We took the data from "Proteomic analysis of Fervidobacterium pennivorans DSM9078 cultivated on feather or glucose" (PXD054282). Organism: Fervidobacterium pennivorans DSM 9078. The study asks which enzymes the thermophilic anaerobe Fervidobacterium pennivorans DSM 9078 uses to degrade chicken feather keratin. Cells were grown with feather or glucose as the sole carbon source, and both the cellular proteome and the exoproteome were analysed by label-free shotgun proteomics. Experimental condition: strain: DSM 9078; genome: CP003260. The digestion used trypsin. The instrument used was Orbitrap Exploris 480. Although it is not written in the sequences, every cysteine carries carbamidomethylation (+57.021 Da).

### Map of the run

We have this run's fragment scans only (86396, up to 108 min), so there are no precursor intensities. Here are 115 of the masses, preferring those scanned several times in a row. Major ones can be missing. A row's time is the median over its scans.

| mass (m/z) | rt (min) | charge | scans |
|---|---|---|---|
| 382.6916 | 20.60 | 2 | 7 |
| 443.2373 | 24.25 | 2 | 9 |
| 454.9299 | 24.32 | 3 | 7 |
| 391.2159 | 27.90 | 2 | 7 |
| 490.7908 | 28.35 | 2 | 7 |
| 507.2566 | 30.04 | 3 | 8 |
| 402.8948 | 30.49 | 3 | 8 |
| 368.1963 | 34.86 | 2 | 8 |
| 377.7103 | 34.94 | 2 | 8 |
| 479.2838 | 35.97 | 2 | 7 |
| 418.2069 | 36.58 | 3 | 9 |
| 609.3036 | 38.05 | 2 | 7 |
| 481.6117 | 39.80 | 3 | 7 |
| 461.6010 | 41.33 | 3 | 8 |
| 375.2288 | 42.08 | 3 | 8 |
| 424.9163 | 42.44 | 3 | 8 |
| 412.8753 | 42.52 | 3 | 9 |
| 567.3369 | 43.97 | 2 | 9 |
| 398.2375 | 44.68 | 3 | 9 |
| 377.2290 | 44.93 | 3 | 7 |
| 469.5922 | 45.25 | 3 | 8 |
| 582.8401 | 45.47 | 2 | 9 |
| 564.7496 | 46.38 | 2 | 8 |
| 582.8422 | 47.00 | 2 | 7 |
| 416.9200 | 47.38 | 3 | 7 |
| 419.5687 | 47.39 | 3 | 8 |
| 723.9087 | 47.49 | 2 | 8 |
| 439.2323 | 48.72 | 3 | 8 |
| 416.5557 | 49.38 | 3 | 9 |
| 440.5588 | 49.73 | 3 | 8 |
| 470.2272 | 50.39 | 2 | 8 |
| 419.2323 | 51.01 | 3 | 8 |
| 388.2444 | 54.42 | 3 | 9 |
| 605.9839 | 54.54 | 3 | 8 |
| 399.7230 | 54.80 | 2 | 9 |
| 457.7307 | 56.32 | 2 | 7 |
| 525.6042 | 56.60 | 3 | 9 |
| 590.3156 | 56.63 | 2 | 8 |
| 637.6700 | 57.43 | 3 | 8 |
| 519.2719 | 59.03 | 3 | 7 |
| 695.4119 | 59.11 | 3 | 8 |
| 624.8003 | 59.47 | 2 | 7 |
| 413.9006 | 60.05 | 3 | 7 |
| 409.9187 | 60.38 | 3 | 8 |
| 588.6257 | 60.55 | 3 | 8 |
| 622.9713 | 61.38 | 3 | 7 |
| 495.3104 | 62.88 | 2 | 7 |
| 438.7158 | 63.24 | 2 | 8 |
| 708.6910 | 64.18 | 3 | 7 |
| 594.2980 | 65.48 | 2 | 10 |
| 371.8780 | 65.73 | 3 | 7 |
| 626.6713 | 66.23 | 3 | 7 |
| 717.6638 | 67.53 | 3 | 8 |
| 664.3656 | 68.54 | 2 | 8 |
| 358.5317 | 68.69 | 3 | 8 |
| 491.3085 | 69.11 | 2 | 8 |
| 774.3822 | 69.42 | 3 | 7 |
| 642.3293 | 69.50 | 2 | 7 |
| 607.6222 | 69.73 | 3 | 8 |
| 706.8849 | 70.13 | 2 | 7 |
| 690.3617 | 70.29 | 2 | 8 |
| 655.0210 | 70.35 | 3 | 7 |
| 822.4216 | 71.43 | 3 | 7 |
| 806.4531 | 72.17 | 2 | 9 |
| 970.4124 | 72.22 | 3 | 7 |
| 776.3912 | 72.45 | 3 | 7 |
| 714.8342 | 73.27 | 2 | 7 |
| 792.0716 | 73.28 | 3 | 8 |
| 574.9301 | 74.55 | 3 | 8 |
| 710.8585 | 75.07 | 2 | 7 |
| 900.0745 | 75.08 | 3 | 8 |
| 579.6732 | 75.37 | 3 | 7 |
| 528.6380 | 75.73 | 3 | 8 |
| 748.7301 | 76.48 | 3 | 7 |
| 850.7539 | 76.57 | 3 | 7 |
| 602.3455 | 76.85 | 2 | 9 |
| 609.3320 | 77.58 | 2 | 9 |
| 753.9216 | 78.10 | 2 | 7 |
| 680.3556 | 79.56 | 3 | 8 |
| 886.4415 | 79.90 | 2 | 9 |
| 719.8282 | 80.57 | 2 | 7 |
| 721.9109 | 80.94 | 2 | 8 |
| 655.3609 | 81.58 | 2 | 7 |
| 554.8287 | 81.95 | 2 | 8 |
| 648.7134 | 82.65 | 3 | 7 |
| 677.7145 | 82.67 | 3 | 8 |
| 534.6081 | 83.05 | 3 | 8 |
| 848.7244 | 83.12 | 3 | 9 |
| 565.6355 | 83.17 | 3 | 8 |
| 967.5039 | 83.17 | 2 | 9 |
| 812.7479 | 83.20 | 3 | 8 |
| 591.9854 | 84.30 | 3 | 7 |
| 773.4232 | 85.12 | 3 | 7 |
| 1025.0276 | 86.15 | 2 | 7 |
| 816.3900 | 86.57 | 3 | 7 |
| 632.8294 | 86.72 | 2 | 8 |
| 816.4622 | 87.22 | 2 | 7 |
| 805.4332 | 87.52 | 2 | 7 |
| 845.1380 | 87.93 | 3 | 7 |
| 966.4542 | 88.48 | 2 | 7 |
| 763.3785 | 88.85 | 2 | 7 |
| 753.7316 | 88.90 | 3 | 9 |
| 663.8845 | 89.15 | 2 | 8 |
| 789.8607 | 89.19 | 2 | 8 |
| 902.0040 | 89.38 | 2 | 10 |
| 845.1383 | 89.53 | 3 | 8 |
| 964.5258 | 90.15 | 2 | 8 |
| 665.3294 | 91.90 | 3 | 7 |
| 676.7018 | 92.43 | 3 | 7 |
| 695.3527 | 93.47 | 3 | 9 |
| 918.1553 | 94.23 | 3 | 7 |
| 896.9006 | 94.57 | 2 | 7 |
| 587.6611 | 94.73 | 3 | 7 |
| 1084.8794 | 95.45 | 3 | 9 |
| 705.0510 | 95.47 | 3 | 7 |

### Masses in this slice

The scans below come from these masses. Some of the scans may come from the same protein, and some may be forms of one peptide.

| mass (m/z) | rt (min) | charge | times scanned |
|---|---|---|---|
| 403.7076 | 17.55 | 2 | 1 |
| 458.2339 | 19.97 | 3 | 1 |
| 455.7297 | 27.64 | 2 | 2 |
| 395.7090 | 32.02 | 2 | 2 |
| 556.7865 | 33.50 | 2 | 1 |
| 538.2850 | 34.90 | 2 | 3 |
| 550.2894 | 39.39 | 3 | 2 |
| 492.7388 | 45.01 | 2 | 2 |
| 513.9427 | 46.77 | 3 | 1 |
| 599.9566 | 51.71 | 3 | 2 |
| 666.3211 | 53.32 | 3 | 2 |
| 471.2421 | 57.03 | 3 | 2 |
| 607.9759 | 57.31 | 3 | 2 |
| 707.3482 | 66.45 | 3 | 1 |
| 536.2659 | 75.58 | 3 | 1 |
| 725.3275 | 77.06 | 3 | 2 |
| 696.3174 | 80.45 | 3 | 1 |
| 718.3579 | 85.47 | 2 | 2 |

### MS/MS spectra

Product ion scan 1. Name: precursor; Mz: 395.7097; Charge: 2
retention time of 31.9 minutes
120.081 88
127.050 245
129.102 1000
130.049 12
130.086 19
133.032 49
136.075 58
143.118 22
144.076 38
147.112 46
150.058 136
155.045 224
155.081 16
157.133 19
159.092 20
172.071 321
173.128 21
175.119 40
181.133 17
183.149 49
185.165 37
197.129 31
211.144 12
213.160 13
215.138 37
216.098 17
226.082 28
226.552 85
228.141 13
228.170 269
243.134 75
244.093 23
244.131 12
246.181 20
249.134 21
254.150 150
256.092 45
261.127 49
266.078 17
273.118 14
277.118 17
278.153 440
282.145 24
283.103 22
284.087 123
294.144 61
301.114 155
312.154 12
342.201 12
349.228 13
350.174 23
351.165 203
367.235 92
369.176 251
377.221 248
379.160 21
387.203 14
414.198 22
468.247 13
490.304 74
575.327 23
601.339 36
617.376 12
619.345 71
Best candidate: GNEIVKM - 98%
From: Arginine--tRNA ligase (argS, H9UA12)
Fragment assignments:
a2: 144.076
y1: 150.058
b2-NH3: 155.045
b2: 172.071
y2-NH3: 261.127
a3: 273.118
y2: 278.153
b3-H2O: 283.103
b3-NH3: 284.087
b3: 301.114
int EIV: 342.201
y3: 377.221
b4: 414.198
y4: 490.304
y5-H2O: 601.339
y5: 619.345

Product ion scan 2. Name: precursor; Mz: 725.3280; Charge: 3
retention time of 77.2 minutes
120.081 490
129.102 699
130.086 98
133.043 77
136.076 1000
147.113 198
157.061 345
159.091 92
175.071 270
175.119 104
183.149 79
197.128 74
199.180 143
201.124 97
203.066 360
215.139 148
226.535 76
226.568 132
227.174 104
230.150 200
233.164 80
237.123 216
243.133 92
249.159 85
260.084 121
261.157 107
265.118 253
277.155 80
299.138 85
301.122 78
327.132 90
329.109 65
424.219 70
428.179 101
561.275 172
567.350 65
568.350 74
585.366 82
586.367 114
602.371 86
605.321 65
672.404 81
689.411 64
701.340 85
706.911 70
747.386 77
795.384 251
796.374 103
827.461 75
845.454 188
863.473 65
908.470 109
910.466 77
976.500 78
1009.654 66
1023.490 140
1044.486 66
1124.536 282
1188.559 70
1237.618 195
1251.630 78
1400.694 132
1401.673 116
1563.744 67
Best candidate: SDGSYTYYLTDIAYHYNK - 99%
From: Arginine--tRNA ligase (argS, H9UA12)
Fragment assignments:
y1-H2O: 129.102
y1-NH3: 130.086
Y immonium: 136.076
y1: 147.113
a2: 175.071
b2: 203.066
b3: 260.084
y2: 261.157
b4-H2O: 329.109
y3: 424.219
int YTY: 428.179
y4: 561.275
y6: 795.384
y7: 908.470
y8: 1023.490
y9: 1124.536
y10: 1237.618
y11: 1400.694
y12: 1563.744

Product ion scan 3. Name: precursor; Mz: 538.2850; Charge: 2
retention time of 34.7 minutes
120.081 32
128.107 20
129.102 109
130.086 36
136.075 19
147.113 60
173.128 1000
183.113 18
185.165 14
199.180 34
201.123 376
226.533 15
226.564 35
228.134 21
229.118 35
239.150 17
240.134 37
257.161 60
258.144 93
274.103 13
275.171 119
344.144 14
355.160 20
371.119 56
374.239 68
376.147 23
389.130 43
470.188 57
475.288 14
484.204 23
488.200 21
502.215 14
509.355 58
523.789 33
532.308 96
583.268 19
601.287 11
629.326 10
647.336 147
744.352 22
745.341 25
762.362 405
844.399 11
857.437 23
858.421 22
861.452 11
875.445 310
Best candidate: SLIDDGTVQK - 99%
From: Arginine--tRNA ligase (argS, H9UA12)
Fragment assignments:
y1-H2O: 129.102
y1-NH3: 130.086
y1: 147.113
a2: 173.128
b2-H2O: 183.113
b2: 201.123
int VQ: 228.134
int ID: 229.118
y2-H2O: 257.161
y2-NH3: 258.144
int DGT: 274.103
y2: 275.171
int IDD: 344.144
y3: 374.239
int DDGT: 389.130
y4: 475.288
y5: 532.308
b6-H2O: 583.268
b6: 601.287
y6-H2O: 629.326
y6: 647.336
y7-H2O: 744.352
y7-NH3: 745.341
y7: 762.362
y8-H2O: 857.437
y8-NH3: 858.421
y8: 875.445

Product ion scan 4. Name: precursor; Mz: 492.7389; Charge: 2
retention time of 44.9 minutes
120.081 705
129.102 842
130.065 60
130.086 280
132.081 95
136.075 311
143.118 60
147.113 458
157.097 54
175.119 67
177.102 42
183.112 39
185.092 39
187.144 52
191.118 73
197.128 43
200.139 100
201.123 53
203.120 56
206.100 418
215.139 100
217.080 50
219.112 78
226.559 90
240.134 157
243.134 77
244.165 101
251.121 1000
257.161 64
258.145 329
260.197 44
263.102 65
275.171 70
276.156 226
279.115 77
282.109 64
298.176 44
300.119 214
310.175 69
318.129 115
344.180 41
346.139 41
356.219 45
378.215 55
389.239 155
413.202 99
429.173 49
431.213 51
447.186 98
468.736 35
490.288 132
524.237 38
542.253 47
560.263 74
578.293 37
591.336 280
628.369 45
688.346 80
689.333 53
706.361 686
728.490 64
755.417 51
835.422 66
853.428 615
Best candidate: MFDTTLEK - 99%
From: Arginine--tRNA ligase (argS, H9UA12)
Fragment assignments:
F immonium: 120.081
y1-H2O: 129.102
y1-NH3: 130.086
y1: 147.113
int TL-CO: 187.144
int TL-H2O: 197.128
int TL: 215.139
int DT: 217.080
int LE: 243.134
a2: 251.121
y2-H2O: 258.145
int FD: 263.102
y2: 276.156
b2: 279.115
int DTT-H2O: 300.119
int DTT: 318.129
int TLE: 344.180
y3: 389.239
int DTTL: 431.213
y4: 490.288
y5: 591.336
y6-H2O: 688.346
y6-NH3: 689.333
y6: 706.361
y7-H2O: 835.422
y7: 853.428

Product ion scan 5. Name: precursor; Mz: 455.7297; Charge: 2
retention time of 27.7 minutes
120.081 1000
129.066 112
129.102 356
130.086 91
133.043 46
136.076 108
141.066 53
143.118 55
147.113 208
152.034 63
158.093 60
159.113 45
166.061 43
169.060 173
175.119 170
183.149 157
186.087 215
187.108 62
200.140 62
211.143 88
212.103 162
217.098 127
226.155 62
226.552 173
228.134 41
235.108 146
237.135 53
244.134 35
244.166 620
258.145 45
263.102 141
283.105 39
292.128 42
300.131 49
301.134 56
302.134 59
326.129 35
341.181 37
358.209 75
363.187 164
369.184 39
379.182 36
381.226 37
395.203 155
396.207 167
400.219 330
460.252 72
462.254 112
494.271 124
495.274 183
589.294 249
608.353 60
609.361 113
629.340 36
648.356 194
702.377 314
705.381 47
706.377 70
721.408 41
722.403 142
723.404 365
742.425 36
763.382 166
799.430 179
Best candidate: FDSVVSEK - 99%
From: Arginine--tRNA ligase (argS, H9UA12)
Fragment assignments:
F immonium: 120.081
y1-H2O: 129.102
y1-NH3: 130.086
y1: 147.113
a2: 235.108
y2-H2O: 258.145
b2: 263.102
int DSV: 302.134
y3: 363.187
y4: 462.254
y6: 648.356
y7: 763.382

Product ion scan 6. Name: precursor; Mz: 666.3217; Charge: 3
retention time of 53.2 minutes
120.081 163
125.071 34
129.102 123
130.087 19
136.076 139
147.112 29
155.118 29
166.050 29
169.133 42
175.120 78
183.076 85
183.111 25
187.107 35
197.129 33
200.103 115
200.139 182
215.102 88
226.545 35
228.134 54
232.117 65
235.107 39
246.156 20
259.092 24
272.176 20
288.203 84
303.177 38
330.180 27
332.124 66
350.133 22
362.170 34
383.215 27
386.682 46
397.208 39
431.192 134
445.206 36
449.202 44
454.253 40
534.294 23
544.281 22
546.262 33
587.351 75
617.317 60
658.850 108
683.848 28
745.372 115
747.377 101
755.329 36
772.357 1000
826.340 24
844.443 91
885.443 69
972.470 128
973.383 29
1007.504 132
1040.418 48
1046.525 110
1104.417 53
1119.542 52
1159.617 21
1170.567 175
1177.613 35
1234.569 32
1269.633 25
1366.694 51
Best candidate: AQTTDNPVYYVQYAHAR - 99%
From: Arginine--tRNA ligase (argS, H9UA12)
Fragment assignments:
Y immonium: 136.076
y1: 175.120
b2-NH3: 183.076
b2: 200.103
y2: 246.156
y3: 383.215
y4: 454.253
y5: 617.317
y11 2+: 683.848
y6: 745.372
y7: 844.443
y8: 1007.504
y9: 1170.567
b11-H2O: 1234.569
y10: 1269.633
y11: 1366.694

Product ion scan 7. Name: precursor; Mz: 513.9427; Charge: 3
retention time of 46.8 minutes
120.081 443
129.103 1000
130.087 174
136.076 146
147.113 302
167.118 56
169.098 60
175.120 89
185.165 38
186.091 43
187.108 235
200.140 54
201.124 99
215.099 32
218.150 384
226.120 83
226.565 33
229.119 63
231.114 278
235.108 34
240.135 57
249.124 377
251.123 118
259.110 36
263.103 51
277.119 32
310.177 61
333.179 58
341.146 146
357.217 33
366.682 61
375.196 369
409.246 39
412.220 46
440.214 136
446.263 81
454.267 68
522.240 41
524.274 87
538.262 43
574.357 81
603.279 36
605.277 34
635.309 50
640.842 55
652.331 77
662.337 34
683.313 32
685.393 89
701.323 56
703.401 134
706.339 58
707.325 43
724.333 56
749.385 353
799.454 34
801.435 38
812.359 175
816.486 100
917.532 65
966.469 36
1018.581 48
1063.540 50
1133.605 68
Best candidate: KMFDTTLEKLDAK - 99%
From: Arginine--tRNA ligase (argS, H9UA12)
Fragment assignments:
F immonium: 120.081
y1-H2O: 129.103
y1-NH3: 130.087
y1: 147.113
y2-H2O: 200.140
y2-NH3: 201.124
y2: 218.150
y3: 333.179
int KLD: 357.217
y4: 446.263
b4: 522.240
y5: 574.357
b5-H2O: 605.277
y11 2+: 640.842
y6-H2O: 685.393
y6: 703.401
b6: 724.333
y7-NH3: 799.454
y7: 816.486
y8: 917.532
b8: 966.469
y9: 1018.581
y10: 1133.605

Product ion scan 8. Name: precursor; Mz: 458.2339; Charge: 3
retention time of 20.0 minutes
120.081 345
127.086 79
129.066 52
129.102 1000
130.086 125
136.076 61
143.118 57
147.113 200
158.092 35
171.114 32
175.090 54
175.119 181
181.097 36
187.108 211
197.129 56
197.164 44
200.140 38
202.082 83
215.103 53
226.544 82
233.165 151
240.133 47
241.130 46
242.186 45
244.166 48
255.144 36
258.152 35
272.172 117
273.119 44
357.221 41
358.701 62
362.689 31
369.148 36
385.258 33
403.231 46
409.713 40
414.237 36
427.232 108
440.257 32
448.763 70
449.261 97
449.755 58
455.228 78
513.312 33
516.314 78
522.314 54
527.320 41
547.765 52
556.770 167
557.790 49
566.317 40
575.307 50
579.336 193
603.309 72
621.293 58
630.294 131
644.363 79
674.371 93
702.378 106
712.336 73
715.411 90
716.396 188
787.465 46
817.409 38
Best candidate: IFGSDHHGHLPR - 99%
From: Arginine--tRNA ligase (argS, H9UA12)
Fragment assignments:
F immonium: 120.081
y1-NH3: 158.092
y1: 175.119
a2: 233.165
y2-NH3: 255.144
y2: 272.172
y6 2+: 358.701
y3: 385.258
y7 2+: 427.232
y4: 522.314
y10-H2O 2+: 547.765
y10 2+: 556.770
y5: 579.336
y6: 716.396

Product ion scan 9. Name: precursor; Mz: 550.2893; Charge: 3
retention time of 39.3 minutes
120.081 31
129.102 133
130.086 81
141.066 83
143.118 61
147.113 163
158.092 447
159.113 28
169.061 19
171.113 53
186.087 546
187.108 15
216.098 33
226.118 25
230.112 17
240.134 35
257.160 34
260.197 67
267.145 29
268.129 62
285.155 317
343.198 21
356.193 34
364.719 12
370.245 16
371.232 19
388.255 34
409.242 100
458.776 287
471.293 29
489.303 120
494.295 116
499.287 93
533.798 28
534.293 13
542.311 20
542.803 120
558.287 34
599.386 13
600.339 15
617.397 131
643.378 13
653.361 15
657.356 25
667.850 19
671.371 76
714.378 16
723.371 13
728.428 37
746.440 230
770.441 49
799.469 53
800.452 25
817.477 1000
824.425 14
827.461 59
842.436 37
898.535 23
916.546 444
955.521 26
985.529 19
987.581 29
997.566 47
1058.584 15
Best candidate: VSQFENDNDKVLIK - 90%
From: Arginine--tRNA ligase (argS, H9UA12)
Fragment assignments:
F immonium: 120.081
y1-H2O: 129.102
y1-NH3: 130.086
y1: 147.113
a2: 159.113
b2: 187.108
y2: 260.197
y11 2+: 667.850
y12-NH3 2+: 723.371
y9: 1058.584

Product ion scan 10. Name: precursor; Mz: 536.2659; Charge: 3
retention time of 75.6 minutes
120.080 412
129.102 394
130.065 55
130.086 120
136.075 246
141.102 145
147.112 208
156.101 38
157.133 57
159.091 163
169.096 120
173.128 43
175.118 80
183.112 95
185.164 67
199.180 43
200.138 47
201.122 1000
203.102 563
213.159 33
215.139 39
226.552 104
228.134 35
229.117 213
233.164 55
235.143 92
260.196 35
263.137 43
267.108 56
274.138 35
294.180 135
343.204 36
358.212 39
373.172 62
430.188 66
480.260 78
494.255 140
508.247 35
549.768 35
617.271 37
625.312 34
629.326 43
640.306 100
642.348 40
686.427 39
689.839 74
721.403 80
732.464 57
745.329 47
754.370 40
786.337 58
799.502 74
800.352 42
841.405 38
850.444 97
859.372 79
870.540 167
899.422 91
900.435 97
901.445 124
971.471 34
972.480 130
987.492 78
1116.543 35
Best candidate: DLVYEHEGAIWFK - 99%
From: Arginine--tRNA ligase (argS, H9UA12)
Fragment assignments:
F immonium: 120.080
y1-H2O: 129.102
y1-NH3: 130.086
Y immonium: 136.075
y1: 147.112
W immonium: 159.091
int LV-CO: 185.164
a2: 201.122
int LV: 213.159
b2: 229.117
int VY-CO: 235.143
int VY: 263.137
int EH: 267.108
y2: 294.180
y3: 480.260
y8 2+: 494.255
y9-H2O 2+: 549.768
y10 2+: 640.306
y11 2+: 689.839
y6: 721.403
y7: 850.444
y8: 987.492
y9: 1116.543

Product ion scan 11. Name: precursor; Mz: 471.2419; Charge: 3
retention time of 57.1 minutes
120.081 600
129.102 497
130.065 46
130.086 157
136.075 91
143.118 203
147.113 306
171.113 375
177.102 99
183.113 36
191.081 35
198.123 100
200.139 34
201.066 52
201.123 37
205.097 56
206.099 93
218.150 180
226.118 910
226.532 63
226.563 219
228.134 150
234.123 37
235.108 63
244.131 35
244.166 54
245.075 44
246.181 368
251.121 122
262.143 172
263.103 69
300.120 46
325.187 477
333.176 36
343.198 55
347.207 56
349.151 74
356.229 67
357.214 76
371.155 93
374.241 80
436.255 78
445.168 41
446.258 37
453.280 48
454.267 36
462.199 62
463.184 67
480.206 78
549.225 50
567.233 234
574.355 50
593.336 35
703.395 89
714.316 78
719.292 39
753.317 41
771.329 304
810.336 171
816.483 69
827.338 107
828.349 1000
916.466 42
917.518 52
Relative to scan 7, this peptide measures about 128.10 Da lighter. The peaks in common include that scan's y1, y2, y3, y4, y5, y6, y7 and y8.
Best candidate: MFDTTLEKLDAK - 99%
From: Arginine--tRNA ligase (argS, H9UA12)
Fragment assignments:
F immonium: 120.081
y1-H2O: 129.102
y1-NH3: 130.086
y1: 147.113
y2-H2O: 200.139
y2-NH3: 201.123
y2: 218.150
a2: 251.121
y3: 333.176
y6-H2O 2+: 343.198
y4: 446.258
y5: 574.355
y6: 703.395
y7: 816.483
y8: 917.518

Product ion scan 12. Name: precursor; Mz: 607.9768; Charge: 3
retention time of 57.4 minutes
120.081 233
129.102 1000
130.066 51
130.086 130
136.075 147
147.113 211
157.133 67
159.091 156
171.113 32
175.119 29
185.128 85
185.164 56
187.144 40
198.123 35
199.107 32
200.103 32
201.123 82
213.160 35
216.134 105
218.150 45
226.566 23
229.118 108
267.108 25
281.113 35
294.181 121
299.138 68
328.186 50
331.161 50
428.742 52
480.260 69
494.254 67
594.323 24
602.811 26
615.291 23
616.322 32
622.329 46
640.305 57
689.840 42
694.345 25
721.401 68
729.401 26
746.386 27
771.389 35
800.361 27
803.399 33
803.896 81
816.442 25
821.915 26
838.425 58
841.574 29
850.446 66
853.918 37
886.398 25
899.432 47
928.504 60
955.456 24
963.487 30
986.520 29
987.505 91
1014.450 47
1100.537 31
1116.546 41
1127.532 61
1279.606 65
Compared with scan 10, this peptide measures about 215.13 Da heavier. Recurring here: scan 10's y3, y6, y7, y8, y8 2+, y9, y10 2+ and y11 2+.
Best candidate: SKDLVYEHEGAIWFK - 99%
From: Arginine--tRNA ligase (argS, H9UA12)
Fragment assignments:
F immonium: 120.081
y1-H2O: 129.102
y1-NH3: 130.086
Y immonium: 136.075
y1: 147.113
int AI-CO: 157.133
W immonium: 159.091
int AI: 185.128
int LV-CO: 185.164
b2-H2O: 198.123
b2-NH3: 199.107
int DL-CO: 201.123
int LV: 213.160
b2: 216.134
int DL: 229.118
int EH: 267.108
y2: 294.181
int DLV: 328.186
b3: 331.161
y3: 480.260
y8 2+: 494.254
b11 2+: 615.291
y10 2+: 640.305
y11 2+: 689.840
y6: 721.401
y12 2+: 746.386
y13 2+: 803.896
y7: 850.446
b8-NH3: 955.456
y8: 987.505
y9: 1116.546
y10: 1279.606

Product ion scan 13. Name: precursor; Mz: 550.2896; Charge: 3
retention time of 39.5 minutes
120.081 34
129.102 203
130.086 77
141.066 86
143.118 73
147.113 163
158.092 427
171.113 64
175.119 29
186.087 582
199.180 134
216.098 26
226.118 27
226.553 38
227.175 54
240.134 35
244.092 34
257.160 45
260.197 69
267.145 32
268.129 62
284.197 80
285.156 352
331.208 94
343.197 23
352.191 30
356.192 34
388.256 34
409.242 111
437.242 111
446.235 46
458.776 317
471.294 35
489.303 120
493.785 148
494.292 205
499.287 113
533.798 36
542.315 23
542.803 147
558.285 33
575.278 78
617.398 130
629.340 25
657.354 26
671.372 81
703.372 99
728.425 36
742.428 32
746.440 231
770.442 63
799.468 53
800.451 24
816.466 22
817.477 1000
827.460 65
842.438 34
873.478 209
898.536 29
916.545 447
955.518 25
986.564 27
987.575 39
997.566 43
Best candidate: VSQFENDNDKVLIK - 60%
From: Arginine--tRNA ligase (argS, H9UA12), if the peptide is right
Fragment assignments:
F immonium: 120.081
y1-H2O: 129.102
y1-NH3: 130.086
y1: 147.113
y2: 260.197

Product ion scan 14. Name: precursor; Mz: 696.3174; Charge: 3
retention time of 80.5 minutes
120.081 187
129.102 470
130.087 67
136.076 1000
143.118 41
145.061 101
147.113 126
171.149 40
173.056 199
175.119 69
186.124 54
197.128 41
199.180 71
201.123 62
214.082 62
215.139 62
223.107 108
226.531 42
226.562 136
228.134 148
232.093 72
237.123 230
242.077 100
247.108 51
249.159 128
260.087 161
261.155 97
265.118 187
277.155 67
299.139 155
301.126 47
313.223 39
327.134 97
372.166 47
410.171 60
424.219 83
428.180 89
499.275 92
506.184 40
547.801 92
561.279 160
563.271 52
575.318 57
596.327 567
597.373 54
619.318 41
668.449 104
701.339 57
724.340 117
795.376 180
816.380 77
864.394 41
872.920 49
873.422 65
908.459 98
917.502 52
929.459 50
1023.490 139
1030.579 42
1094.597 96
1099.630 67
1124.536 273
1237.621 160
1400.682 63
Compared with scan 2, this peptide measures about 87.03 Da lighter. The peaks in common include that scan's y3, y4, y6, y7, y8, y9, y10 and y11. Moved by the same mass: scan 2's b3 to 173.056 (b2 here).
Best candidate: DGSYTYYLTDIAYHYNK - 99%
From: Arginine--tRNA ligase (argS, H9UA12)
Fragment assignments:
y1-H2O: 129.102
y1-NH3: 130.087
Y immonium: 136.076
a2: 145.061
y1: 147.113
b2: 173.056
int LT-H2O: 197.128
int LT: 215.139
a3: 232.093
int YT-CO: 237.123
b3-H2O: 242.077
int YT-H2O: 247.108
int YL-CO: 249.159
b3: 260.087
y2: 261.155
int YT: 265.118
int YL: 277.155
int YY-CO: 299.139
int YY: 327.134
int AYH: 372.166
int YTY-H2O: 410.171
y3: 424.219
int YTY: 428.180
b5-H2O: 506.184
y4: 561.279
y10 2+: 619.318
y5: 724.340
y6: 795.376
y7: 908.459
y8: 1023.490
y9: 1124.536
y10: 1237.621
y11: 1400.682

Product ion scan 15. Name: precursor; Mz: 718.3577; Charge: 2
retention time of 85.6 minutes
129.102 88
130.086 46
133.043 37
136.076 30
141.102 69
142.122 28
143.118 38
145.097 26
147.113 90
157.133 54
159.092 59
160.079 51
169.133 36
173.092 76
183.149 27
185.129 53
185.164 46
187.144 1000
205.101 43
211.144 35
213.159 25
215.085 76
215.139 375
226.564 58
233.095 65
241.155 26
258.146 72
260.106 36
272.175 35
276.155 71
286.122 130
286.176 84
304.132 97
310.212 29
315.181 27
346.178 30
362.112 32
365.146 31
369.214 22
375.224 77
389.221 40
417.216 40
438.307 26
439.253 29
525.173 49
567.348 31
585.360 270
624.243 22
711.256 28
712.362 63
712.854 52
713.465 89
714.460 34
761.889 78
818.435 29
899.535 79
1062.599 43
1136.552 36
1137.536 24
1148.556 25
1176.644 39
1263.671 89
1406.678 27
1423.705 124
Best candidate: IWNEEVEEIFK - 60%
From: Arginine--tRNA ligase (argS, H9UA12), if the peptide is right
Fragment assignments:
y1-H2O: 129.102
y1-NH3: 130.086
y1: 147.113
W immonium: 159.092
a2: 272.175
y9: 1136.552

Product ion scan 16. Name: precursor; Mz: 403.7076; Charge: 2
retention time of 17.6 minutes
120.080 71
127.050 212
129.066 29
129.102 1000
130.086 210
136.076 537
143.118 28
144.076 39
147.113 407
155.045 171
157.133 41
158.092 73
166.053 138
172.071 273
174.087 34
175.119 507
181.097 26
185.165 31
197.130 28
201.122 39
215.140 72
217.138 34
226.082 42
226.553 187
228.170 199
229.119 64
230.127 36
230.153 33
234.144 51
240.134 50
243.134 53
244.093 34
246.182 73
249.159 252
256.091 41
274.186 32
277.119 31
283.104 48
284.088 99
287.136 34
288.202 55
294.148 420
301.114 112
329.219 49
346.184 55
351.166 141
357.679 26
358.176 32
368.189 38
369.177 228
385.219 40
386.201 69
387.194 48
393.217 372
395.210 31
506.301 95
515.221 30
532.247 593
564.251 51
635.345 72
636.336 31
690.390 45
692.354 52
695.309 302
Against scan 1, the neutral mass is about 16.00 Da heavier. Recurring here: scan 1's b2 and b3. Shifted by that mass: that scan's y1 to 166.053, y2 to 294.148, y3 to 393.217, y4 to 506.301, y5 to 635.345.
Best candidate: GNEIVKM(+15.99) - 99%
From: Arginine--tRNA ligase (argS, H9UA12)
Fragment assignments:
a2: 144.076
b2-NH3: 155.045
y1: 166.053
b2: 172.071
y2-NH3: 277.119
b3-H2O: 283.104
b3-NH3: 284.088
y2: 294.148
b3: 301.114
y3-CH4SO: 329.219
y3: 393.217
y4: 506.301
y5: 635.345

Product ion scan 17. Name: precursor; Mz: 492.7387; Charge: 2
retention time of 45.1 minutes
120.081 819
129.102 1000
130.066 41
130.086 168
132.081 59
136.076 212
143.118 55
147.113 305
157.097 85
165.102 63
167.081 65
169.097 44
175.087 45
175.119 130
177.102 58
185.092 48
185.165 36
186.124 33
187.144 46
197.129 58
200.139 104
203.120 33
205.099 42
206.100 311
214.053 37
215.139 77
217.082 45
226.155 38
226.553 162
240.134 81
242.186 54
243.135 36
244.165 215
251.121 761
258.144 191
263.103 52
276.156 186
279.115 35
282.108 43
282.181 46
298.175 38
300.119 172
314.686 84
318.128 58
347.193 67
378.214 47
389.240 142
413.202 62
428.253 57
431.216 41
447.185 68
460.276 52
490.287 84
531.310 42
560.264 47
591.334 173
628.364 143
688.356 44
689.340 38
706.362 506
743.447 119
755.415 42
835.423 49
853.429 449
The same precursor as scan 4 and at about the same time. The peaks in common include scan 4's b2, y1, y2, y3, y4, y5, y6 and y7.
Best candidate: MFDTTLEK - 99%
From: Arginine--tRNA ligase (argS, H9UA12)
Fragment assignments:
F immonium: 120.081
y1-H2O: 129.102
y1-NH3: 130.086
y1: 147.113
int TL-CO: 187.144
int TL-H2O: 197.129
int TL: 215.139
int DT: 217.082
int LE: 243.135
a2: 251.121
y2-H2O: 258.144
int FD: 263.103
y2: 276.156
b2: 279.115
int DTT-H2O: 300.119
int DTT: 318.128
y3: 389.240
int DTTL: 431.216
y4: 490.287
y5: 591.334
y6-H2O: 688.356
y6-NH3: 689.340
y6: 706.362
y7-H2O: 835.423
y7: 853.429

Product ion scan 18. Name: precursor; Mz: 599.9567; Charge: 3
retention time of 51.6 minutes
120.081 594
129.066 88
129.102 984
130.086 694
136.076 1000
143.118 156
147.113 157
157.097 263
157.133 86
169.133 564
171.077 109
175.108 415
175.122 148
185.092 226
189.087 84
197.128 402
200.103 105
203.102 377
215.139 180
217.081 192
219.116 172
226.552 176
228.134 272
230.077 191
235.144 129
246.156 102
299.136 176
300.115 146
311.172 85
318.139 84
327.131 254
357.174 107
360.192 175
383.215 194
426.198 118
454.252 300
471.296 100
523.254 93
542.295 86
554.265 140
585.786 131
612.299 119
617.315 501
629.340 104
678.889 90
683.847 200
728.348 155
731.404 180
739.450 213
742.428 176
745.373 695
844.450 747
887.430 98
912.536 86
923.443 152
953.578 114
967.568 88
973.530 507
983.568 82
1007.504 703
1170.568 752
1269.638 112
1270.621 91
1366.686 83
Relative to scan 6, the neutral mass is about 199.09 Da lighter. Shared peaks include scan 6's y4, y5, y6, y8, y9, y10, y11 and y11 2+.
Best candidate: TTDNPVYYVQYAHAR - 99%
From: Arginine--tRNA ligase (argS, H9UA12)
Fragment assignments:
Y immonium: 136.076
int PV-CO: 169.133
a2: 175.108
y1: 175.122
b2-H2O: 185.092
int TD-CO: 189.087
int PV: 197.128
b2: 203.102
int TD: 217.081
y4-NH3 2+: 219.116
int VQ: 228.134
int DN: 230.077
y2: 246.156
int YY-CO: 299.136
b3-H2O: 300.115
int NPV: 311.172
int YY: 327.131
int PVY: 360.192
y3: 383.215
int DNPV: 426.198
y4: 454.252
int PVYY: 523.254
y9 2+: 585.786
y5: 617.315
y11 2+: 683.847
y6-NH3: 728.348
y6: 745.373
y8: 1007.504
y9: 1170.568
y10: 1269.638
y11: 1366.686

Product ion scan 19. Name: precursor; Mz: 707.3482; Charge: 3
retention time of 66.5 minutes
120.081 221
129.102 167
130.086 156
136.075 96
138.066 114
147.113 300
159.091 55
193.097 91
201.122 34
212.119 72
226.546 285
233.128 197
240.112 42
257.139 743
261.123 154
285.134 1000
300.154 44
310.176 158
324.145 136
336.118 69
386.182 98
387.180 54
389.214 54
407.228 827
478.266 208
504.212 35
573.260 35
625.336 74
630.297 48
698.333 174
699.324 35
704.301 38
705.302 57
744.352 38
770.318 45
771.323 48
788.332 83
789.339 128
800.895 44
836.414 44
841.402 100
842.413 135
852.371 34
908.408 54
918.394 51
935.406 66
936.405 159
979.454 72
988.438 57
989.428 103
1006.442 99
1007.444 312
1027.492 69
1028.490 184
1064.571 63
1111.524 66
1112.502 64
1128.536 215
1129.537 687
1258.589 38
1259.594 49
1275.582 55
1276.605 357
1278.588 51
Best candidate: GYDIAIDIFGSDHHGHLPR - 90%
From: Arginine--tRNA ligase (argS, H9UA12)
Fragment assignments:
F immonium: 120.081
Y immonium: 136.075
a2: 193.097
b3: 336.118
y11 2+: 630.297
y13 2+: 744.352
y14 2+: 800.895
y15 2+: 836.414
y11: 1259.594
Probably co-isolated: HFTWSEFAPYK (2+, m/z 706.83): y1 147.113, b2 285.134, y2 310.176, b3 386.182, y3 407.228, b6 788.332, y7 841.402

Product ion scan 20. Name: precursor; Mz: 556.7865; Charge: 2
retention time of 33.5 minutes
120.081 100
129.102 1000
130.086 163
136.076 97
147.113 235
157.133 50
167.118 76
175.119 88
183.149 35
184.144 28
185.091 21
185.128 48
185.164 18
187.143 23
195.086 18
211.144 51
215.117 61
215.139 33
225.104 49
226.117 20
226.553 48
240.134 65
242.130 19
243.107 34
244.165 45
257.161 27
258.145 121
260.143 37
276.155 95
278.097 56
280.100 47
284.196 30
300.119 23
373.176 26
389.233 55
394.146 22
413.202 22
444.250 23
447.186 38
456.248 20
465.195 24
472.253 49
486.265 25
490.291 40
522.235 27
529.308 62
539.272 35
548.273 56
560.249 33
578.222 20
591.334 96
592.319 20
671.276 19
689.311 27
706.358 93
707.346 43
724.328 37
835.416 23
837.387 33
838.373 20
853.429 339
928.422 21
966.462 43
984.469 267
Against scan 4, the neutral mass is about 128.10 Da heavier. The peaks in common include that scan's y1, y2, y4, y5, y6 and y7.
Best candidate: KMFDTTLEK - 99%
From: Arginine--tRNA ligase (argS, H9UA12)
Fragment assignments:
F immonium: 120.081
y1-H2O: 129.102
y1-NH3: 130.086
y1: 147.113
int TL-CO: 187.143
int TL: 215.139
b2-H2O: 242.130
y2-H2O: 258.145
b2: 260.143
y2: 276.155
int FDTT: 465.195
y4: 490.291
b4: 522.235
prec-NH3 2+: 548.273
y5: 591.334
y6: 706.358
b6: 724.328
y7-H2O: 835.416
y7: 853.429
b8: 966.462
y8: 984.469

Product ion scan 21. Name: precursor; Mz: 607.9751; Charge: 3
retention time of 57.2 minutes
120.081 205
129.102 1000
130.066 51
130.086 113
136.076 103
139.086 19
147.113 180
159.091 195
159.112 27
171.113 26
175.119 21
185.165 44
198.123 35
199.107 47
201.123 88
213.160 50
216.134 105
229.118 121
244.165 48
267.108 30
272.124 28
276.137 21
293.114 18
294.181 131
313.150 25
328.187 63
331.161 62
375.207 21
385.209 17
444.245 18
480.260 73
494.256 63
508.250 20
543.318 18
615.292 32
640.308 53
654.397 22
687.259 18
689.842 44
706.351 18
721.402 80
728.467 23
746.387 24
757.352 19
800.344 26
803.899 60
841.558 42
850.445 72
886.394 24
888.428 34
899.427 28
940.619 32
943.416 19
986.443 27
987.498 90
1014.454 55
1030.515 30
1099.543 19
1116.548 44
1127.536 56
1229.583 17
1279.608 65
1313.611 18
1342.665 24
Same precursor as scan 12 and at about the same time. The peaks in common include scan 12's y8, y8 2+, y9, y10, y10 2+, y11 2+, y12 2+ and y13 2+.
Best candidate: SKDLVYEHEGAIWFK - 99%
From: Arginine--tRNA ligase (argS, H9UA12)
Fragment assignments:
F immonium: 120.081
y1-H2O: 129.102
y1-NH3: 130.086
Y immonium: 136.076
y1: 147.113
W immonium: 159.091
int LV-CO: 185.165
b2-H2O: 198.123
b2-NH3: 199.107
int DL-CO: 201.123
int LV: 213.160
b2: 216.134
int DL: 229.118
int EH: 267.108
int YE: 293.114
y2: 294.181
b3-H2O: 313.150
int DLV: 328.187
b3: 331.161
b4: 444.245
y3: 480.260
y8 2+: 494.256
b5: 543.318
b11 2+: 615.292
y10 2+: 640.308
y11 2+: 689.842
y6: 721.402
y12 2+: 746.387
y13 2+: 803.899
y7: 850.445
y8: 987.498
y9: 1116.548
b11: 1229.583
y10: 1279.608
b12: 1342.665

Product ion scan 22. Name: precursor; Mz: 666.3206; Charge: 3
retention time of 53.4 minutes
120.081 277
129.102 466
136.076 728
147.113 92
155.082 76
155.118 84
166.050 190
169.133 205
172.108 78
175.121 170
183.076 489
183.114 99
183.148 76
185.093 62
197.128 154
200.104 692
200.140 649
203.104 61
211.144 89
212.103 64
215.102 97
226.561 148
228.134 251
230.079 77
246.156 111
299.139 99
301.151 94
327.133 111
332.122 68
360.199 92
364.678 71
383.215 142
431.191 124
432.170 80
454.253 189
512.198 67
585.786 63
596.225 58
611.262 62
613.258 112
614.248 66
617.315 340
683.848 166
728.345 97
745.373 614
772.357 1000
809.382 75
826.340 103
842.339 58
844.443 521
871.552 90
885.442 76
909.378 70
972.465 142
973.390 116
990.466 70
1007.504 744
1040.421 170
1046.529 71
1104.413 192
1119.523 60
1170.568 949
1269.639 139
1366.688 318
The same precursor as scan 6 and at about the same time. Shared peaks include that scan's y5, y6, y7, y8, y9, y10, y11 and y11 2+.
Best candidate: AQTTDNPVYYVQYAHAR - 99%
From: Arginine--tRNA ligase (argS, H9UA12)
Fragment assignments:
Y immonium: 136.076
int PV-CO: 169.133
a2: 172.108
y1: 175.121
b2-NH3: 183.076
int TT-H2O: 185.093
int PV: 197.128
b2: 200.104
int VQ-CO: 200.140
int TT: 203.104
int NP: 212.103
int VQ: 228.134
int DN: 230.079
y2: 246.156
int YY-CO: 299.139
b3: 301.151
int YY: 327.133
y6-NH3 2+: 364.678
y3: 383.215
int TTDN: 432.170
y4: 454.253
y9 2+: 585.786
b6-H2O: 613.258
b6-NH3: 614.248
y5: 617.315
y11 2+: 683.848
y6-NH3: 728.345
y6: 745.373
b8-H2O: 809.382
y7: 844.443
y8: 1007.504
y9: 1170.568
y10: 1269.639
y11: 1366.688

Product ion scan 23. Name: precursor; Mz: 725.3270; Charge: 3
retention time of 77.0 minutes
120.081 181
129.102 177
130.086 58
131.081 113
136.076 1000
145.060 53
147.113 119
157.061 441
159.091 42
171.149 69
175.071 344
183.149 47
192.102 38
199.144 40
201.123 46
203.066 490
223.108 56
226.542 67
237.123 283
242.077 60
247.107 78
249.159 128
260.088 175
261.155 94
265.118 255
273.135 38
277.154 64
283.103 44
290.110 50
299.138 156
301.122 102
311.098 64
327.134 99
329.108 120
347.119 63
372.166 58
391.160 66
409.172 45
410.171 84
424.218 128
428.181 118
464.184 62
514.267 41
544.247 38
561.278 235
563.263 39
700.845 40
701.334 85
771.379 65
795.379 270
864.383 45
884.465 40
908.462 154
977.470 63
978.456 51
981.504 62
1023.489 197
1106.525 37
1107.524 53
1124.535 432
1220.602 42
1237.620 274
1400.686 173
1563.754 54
Same precursor as scan 2 and at about the same time. The peaks in common include that scan's y4, y6, y7, y8, y9, y10, y11 and y12.
Best candidate: SDGSYTYYLTDIAYHYNK - 99%
From: Arginine--tRNA ligase (argS, H9UA12)
Fragment assignments:
y1-H2O: 129.102
y1-NH3: 130.086
y2 2+: 131.081
Y immonium: 136.076
int GS: 145.060
y1: 147.113
a2: 175.071
b2: 203.066
int YT-CO: 237.123
b3-H2O: 242.077
int YT-H2O: 247.107
int YL-CO: 249.159
b3: 260.088
y2: 261.155
int YT: 265.118
int YL: 277.154
int YY-CO: 299.138
int YY: 327.134
b4-H2O: 329.108
b4: 347.119
int AYH: 372.166
int GSYT: 409.172
int YTY-H2O: 410.171
y3: 424.218
int YTY: 428.181
y4-NH3: 544.247
y4: 561.278
y11 2+: 700.845
y6: 795.379
y7: 908.462
y8: 1023.489
y9-H2O: 1106.525
y9: 1124.535
y10-NH3: 1220.602
y10: 1237.620
y11: 1400.686
y12: 1563.754

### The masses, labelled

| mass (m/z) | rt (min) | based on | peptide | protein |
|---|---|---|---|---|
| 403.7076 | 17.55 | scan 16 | GNEIVKM(+15.99) | argS |
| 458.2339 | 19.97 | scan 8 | IFGSDHHGHLPR | argS |
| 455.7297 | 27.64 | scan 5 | FDSVVSEK | argS |
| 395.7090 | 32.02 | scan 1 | GNEIVKM | argS |
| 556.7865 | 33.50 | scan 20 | KMFDTTLEK | argS |
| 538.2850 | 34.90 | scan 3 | SLIDDGTVQK | argS |
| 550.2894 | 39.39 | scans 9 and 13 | VSQFENDNDKVLIK | argS |
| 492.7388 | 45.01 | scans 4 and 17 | MFDTTLEK | argS |
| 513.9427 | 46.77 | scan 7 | KMFDTTLEKLDAK | argS |
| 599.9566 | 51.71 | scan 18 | TTDNPVYYVQYAHAR | argS |
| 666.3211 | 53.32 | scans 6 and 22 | AQTTDNPVYYVQYAHAR | argS |
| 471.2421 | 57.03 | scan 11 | MFDTTLEKLDAK | argS |
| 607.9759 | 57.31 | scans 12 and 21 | SKDLVYEHEGAIWFK | argS |
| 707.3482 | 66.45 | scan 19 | GYDIAIDIFGSDHHGHLPR | argS |
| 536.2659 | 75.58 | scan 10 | DLVYEHEGAIWFK | argS |
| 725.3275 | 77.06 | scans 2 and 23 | SDGSYTYYLTDIAYHYNK | argS |
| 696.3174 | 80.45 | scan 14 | DGSYTYYLTDIAYHYNK | argS |
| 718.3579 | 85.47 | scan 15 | IWNEEVEEIFK (uncertain) | argS, if the peptide is right |

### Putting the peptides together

- Scans 1, 2, 3, 4, 5, 6, 7, 8, 9, 10, 11, 12, 14, 16, 17, 18, 19, 20, 21, 22 and 23: 16 peptides of Arginine--tRNA ligase (argS, H9UA12). These scans cover residues 230-260, 267-313, 317-335, 363-369 and 413-429 of its 542 residues. Scans 13 and 15 may belong here too.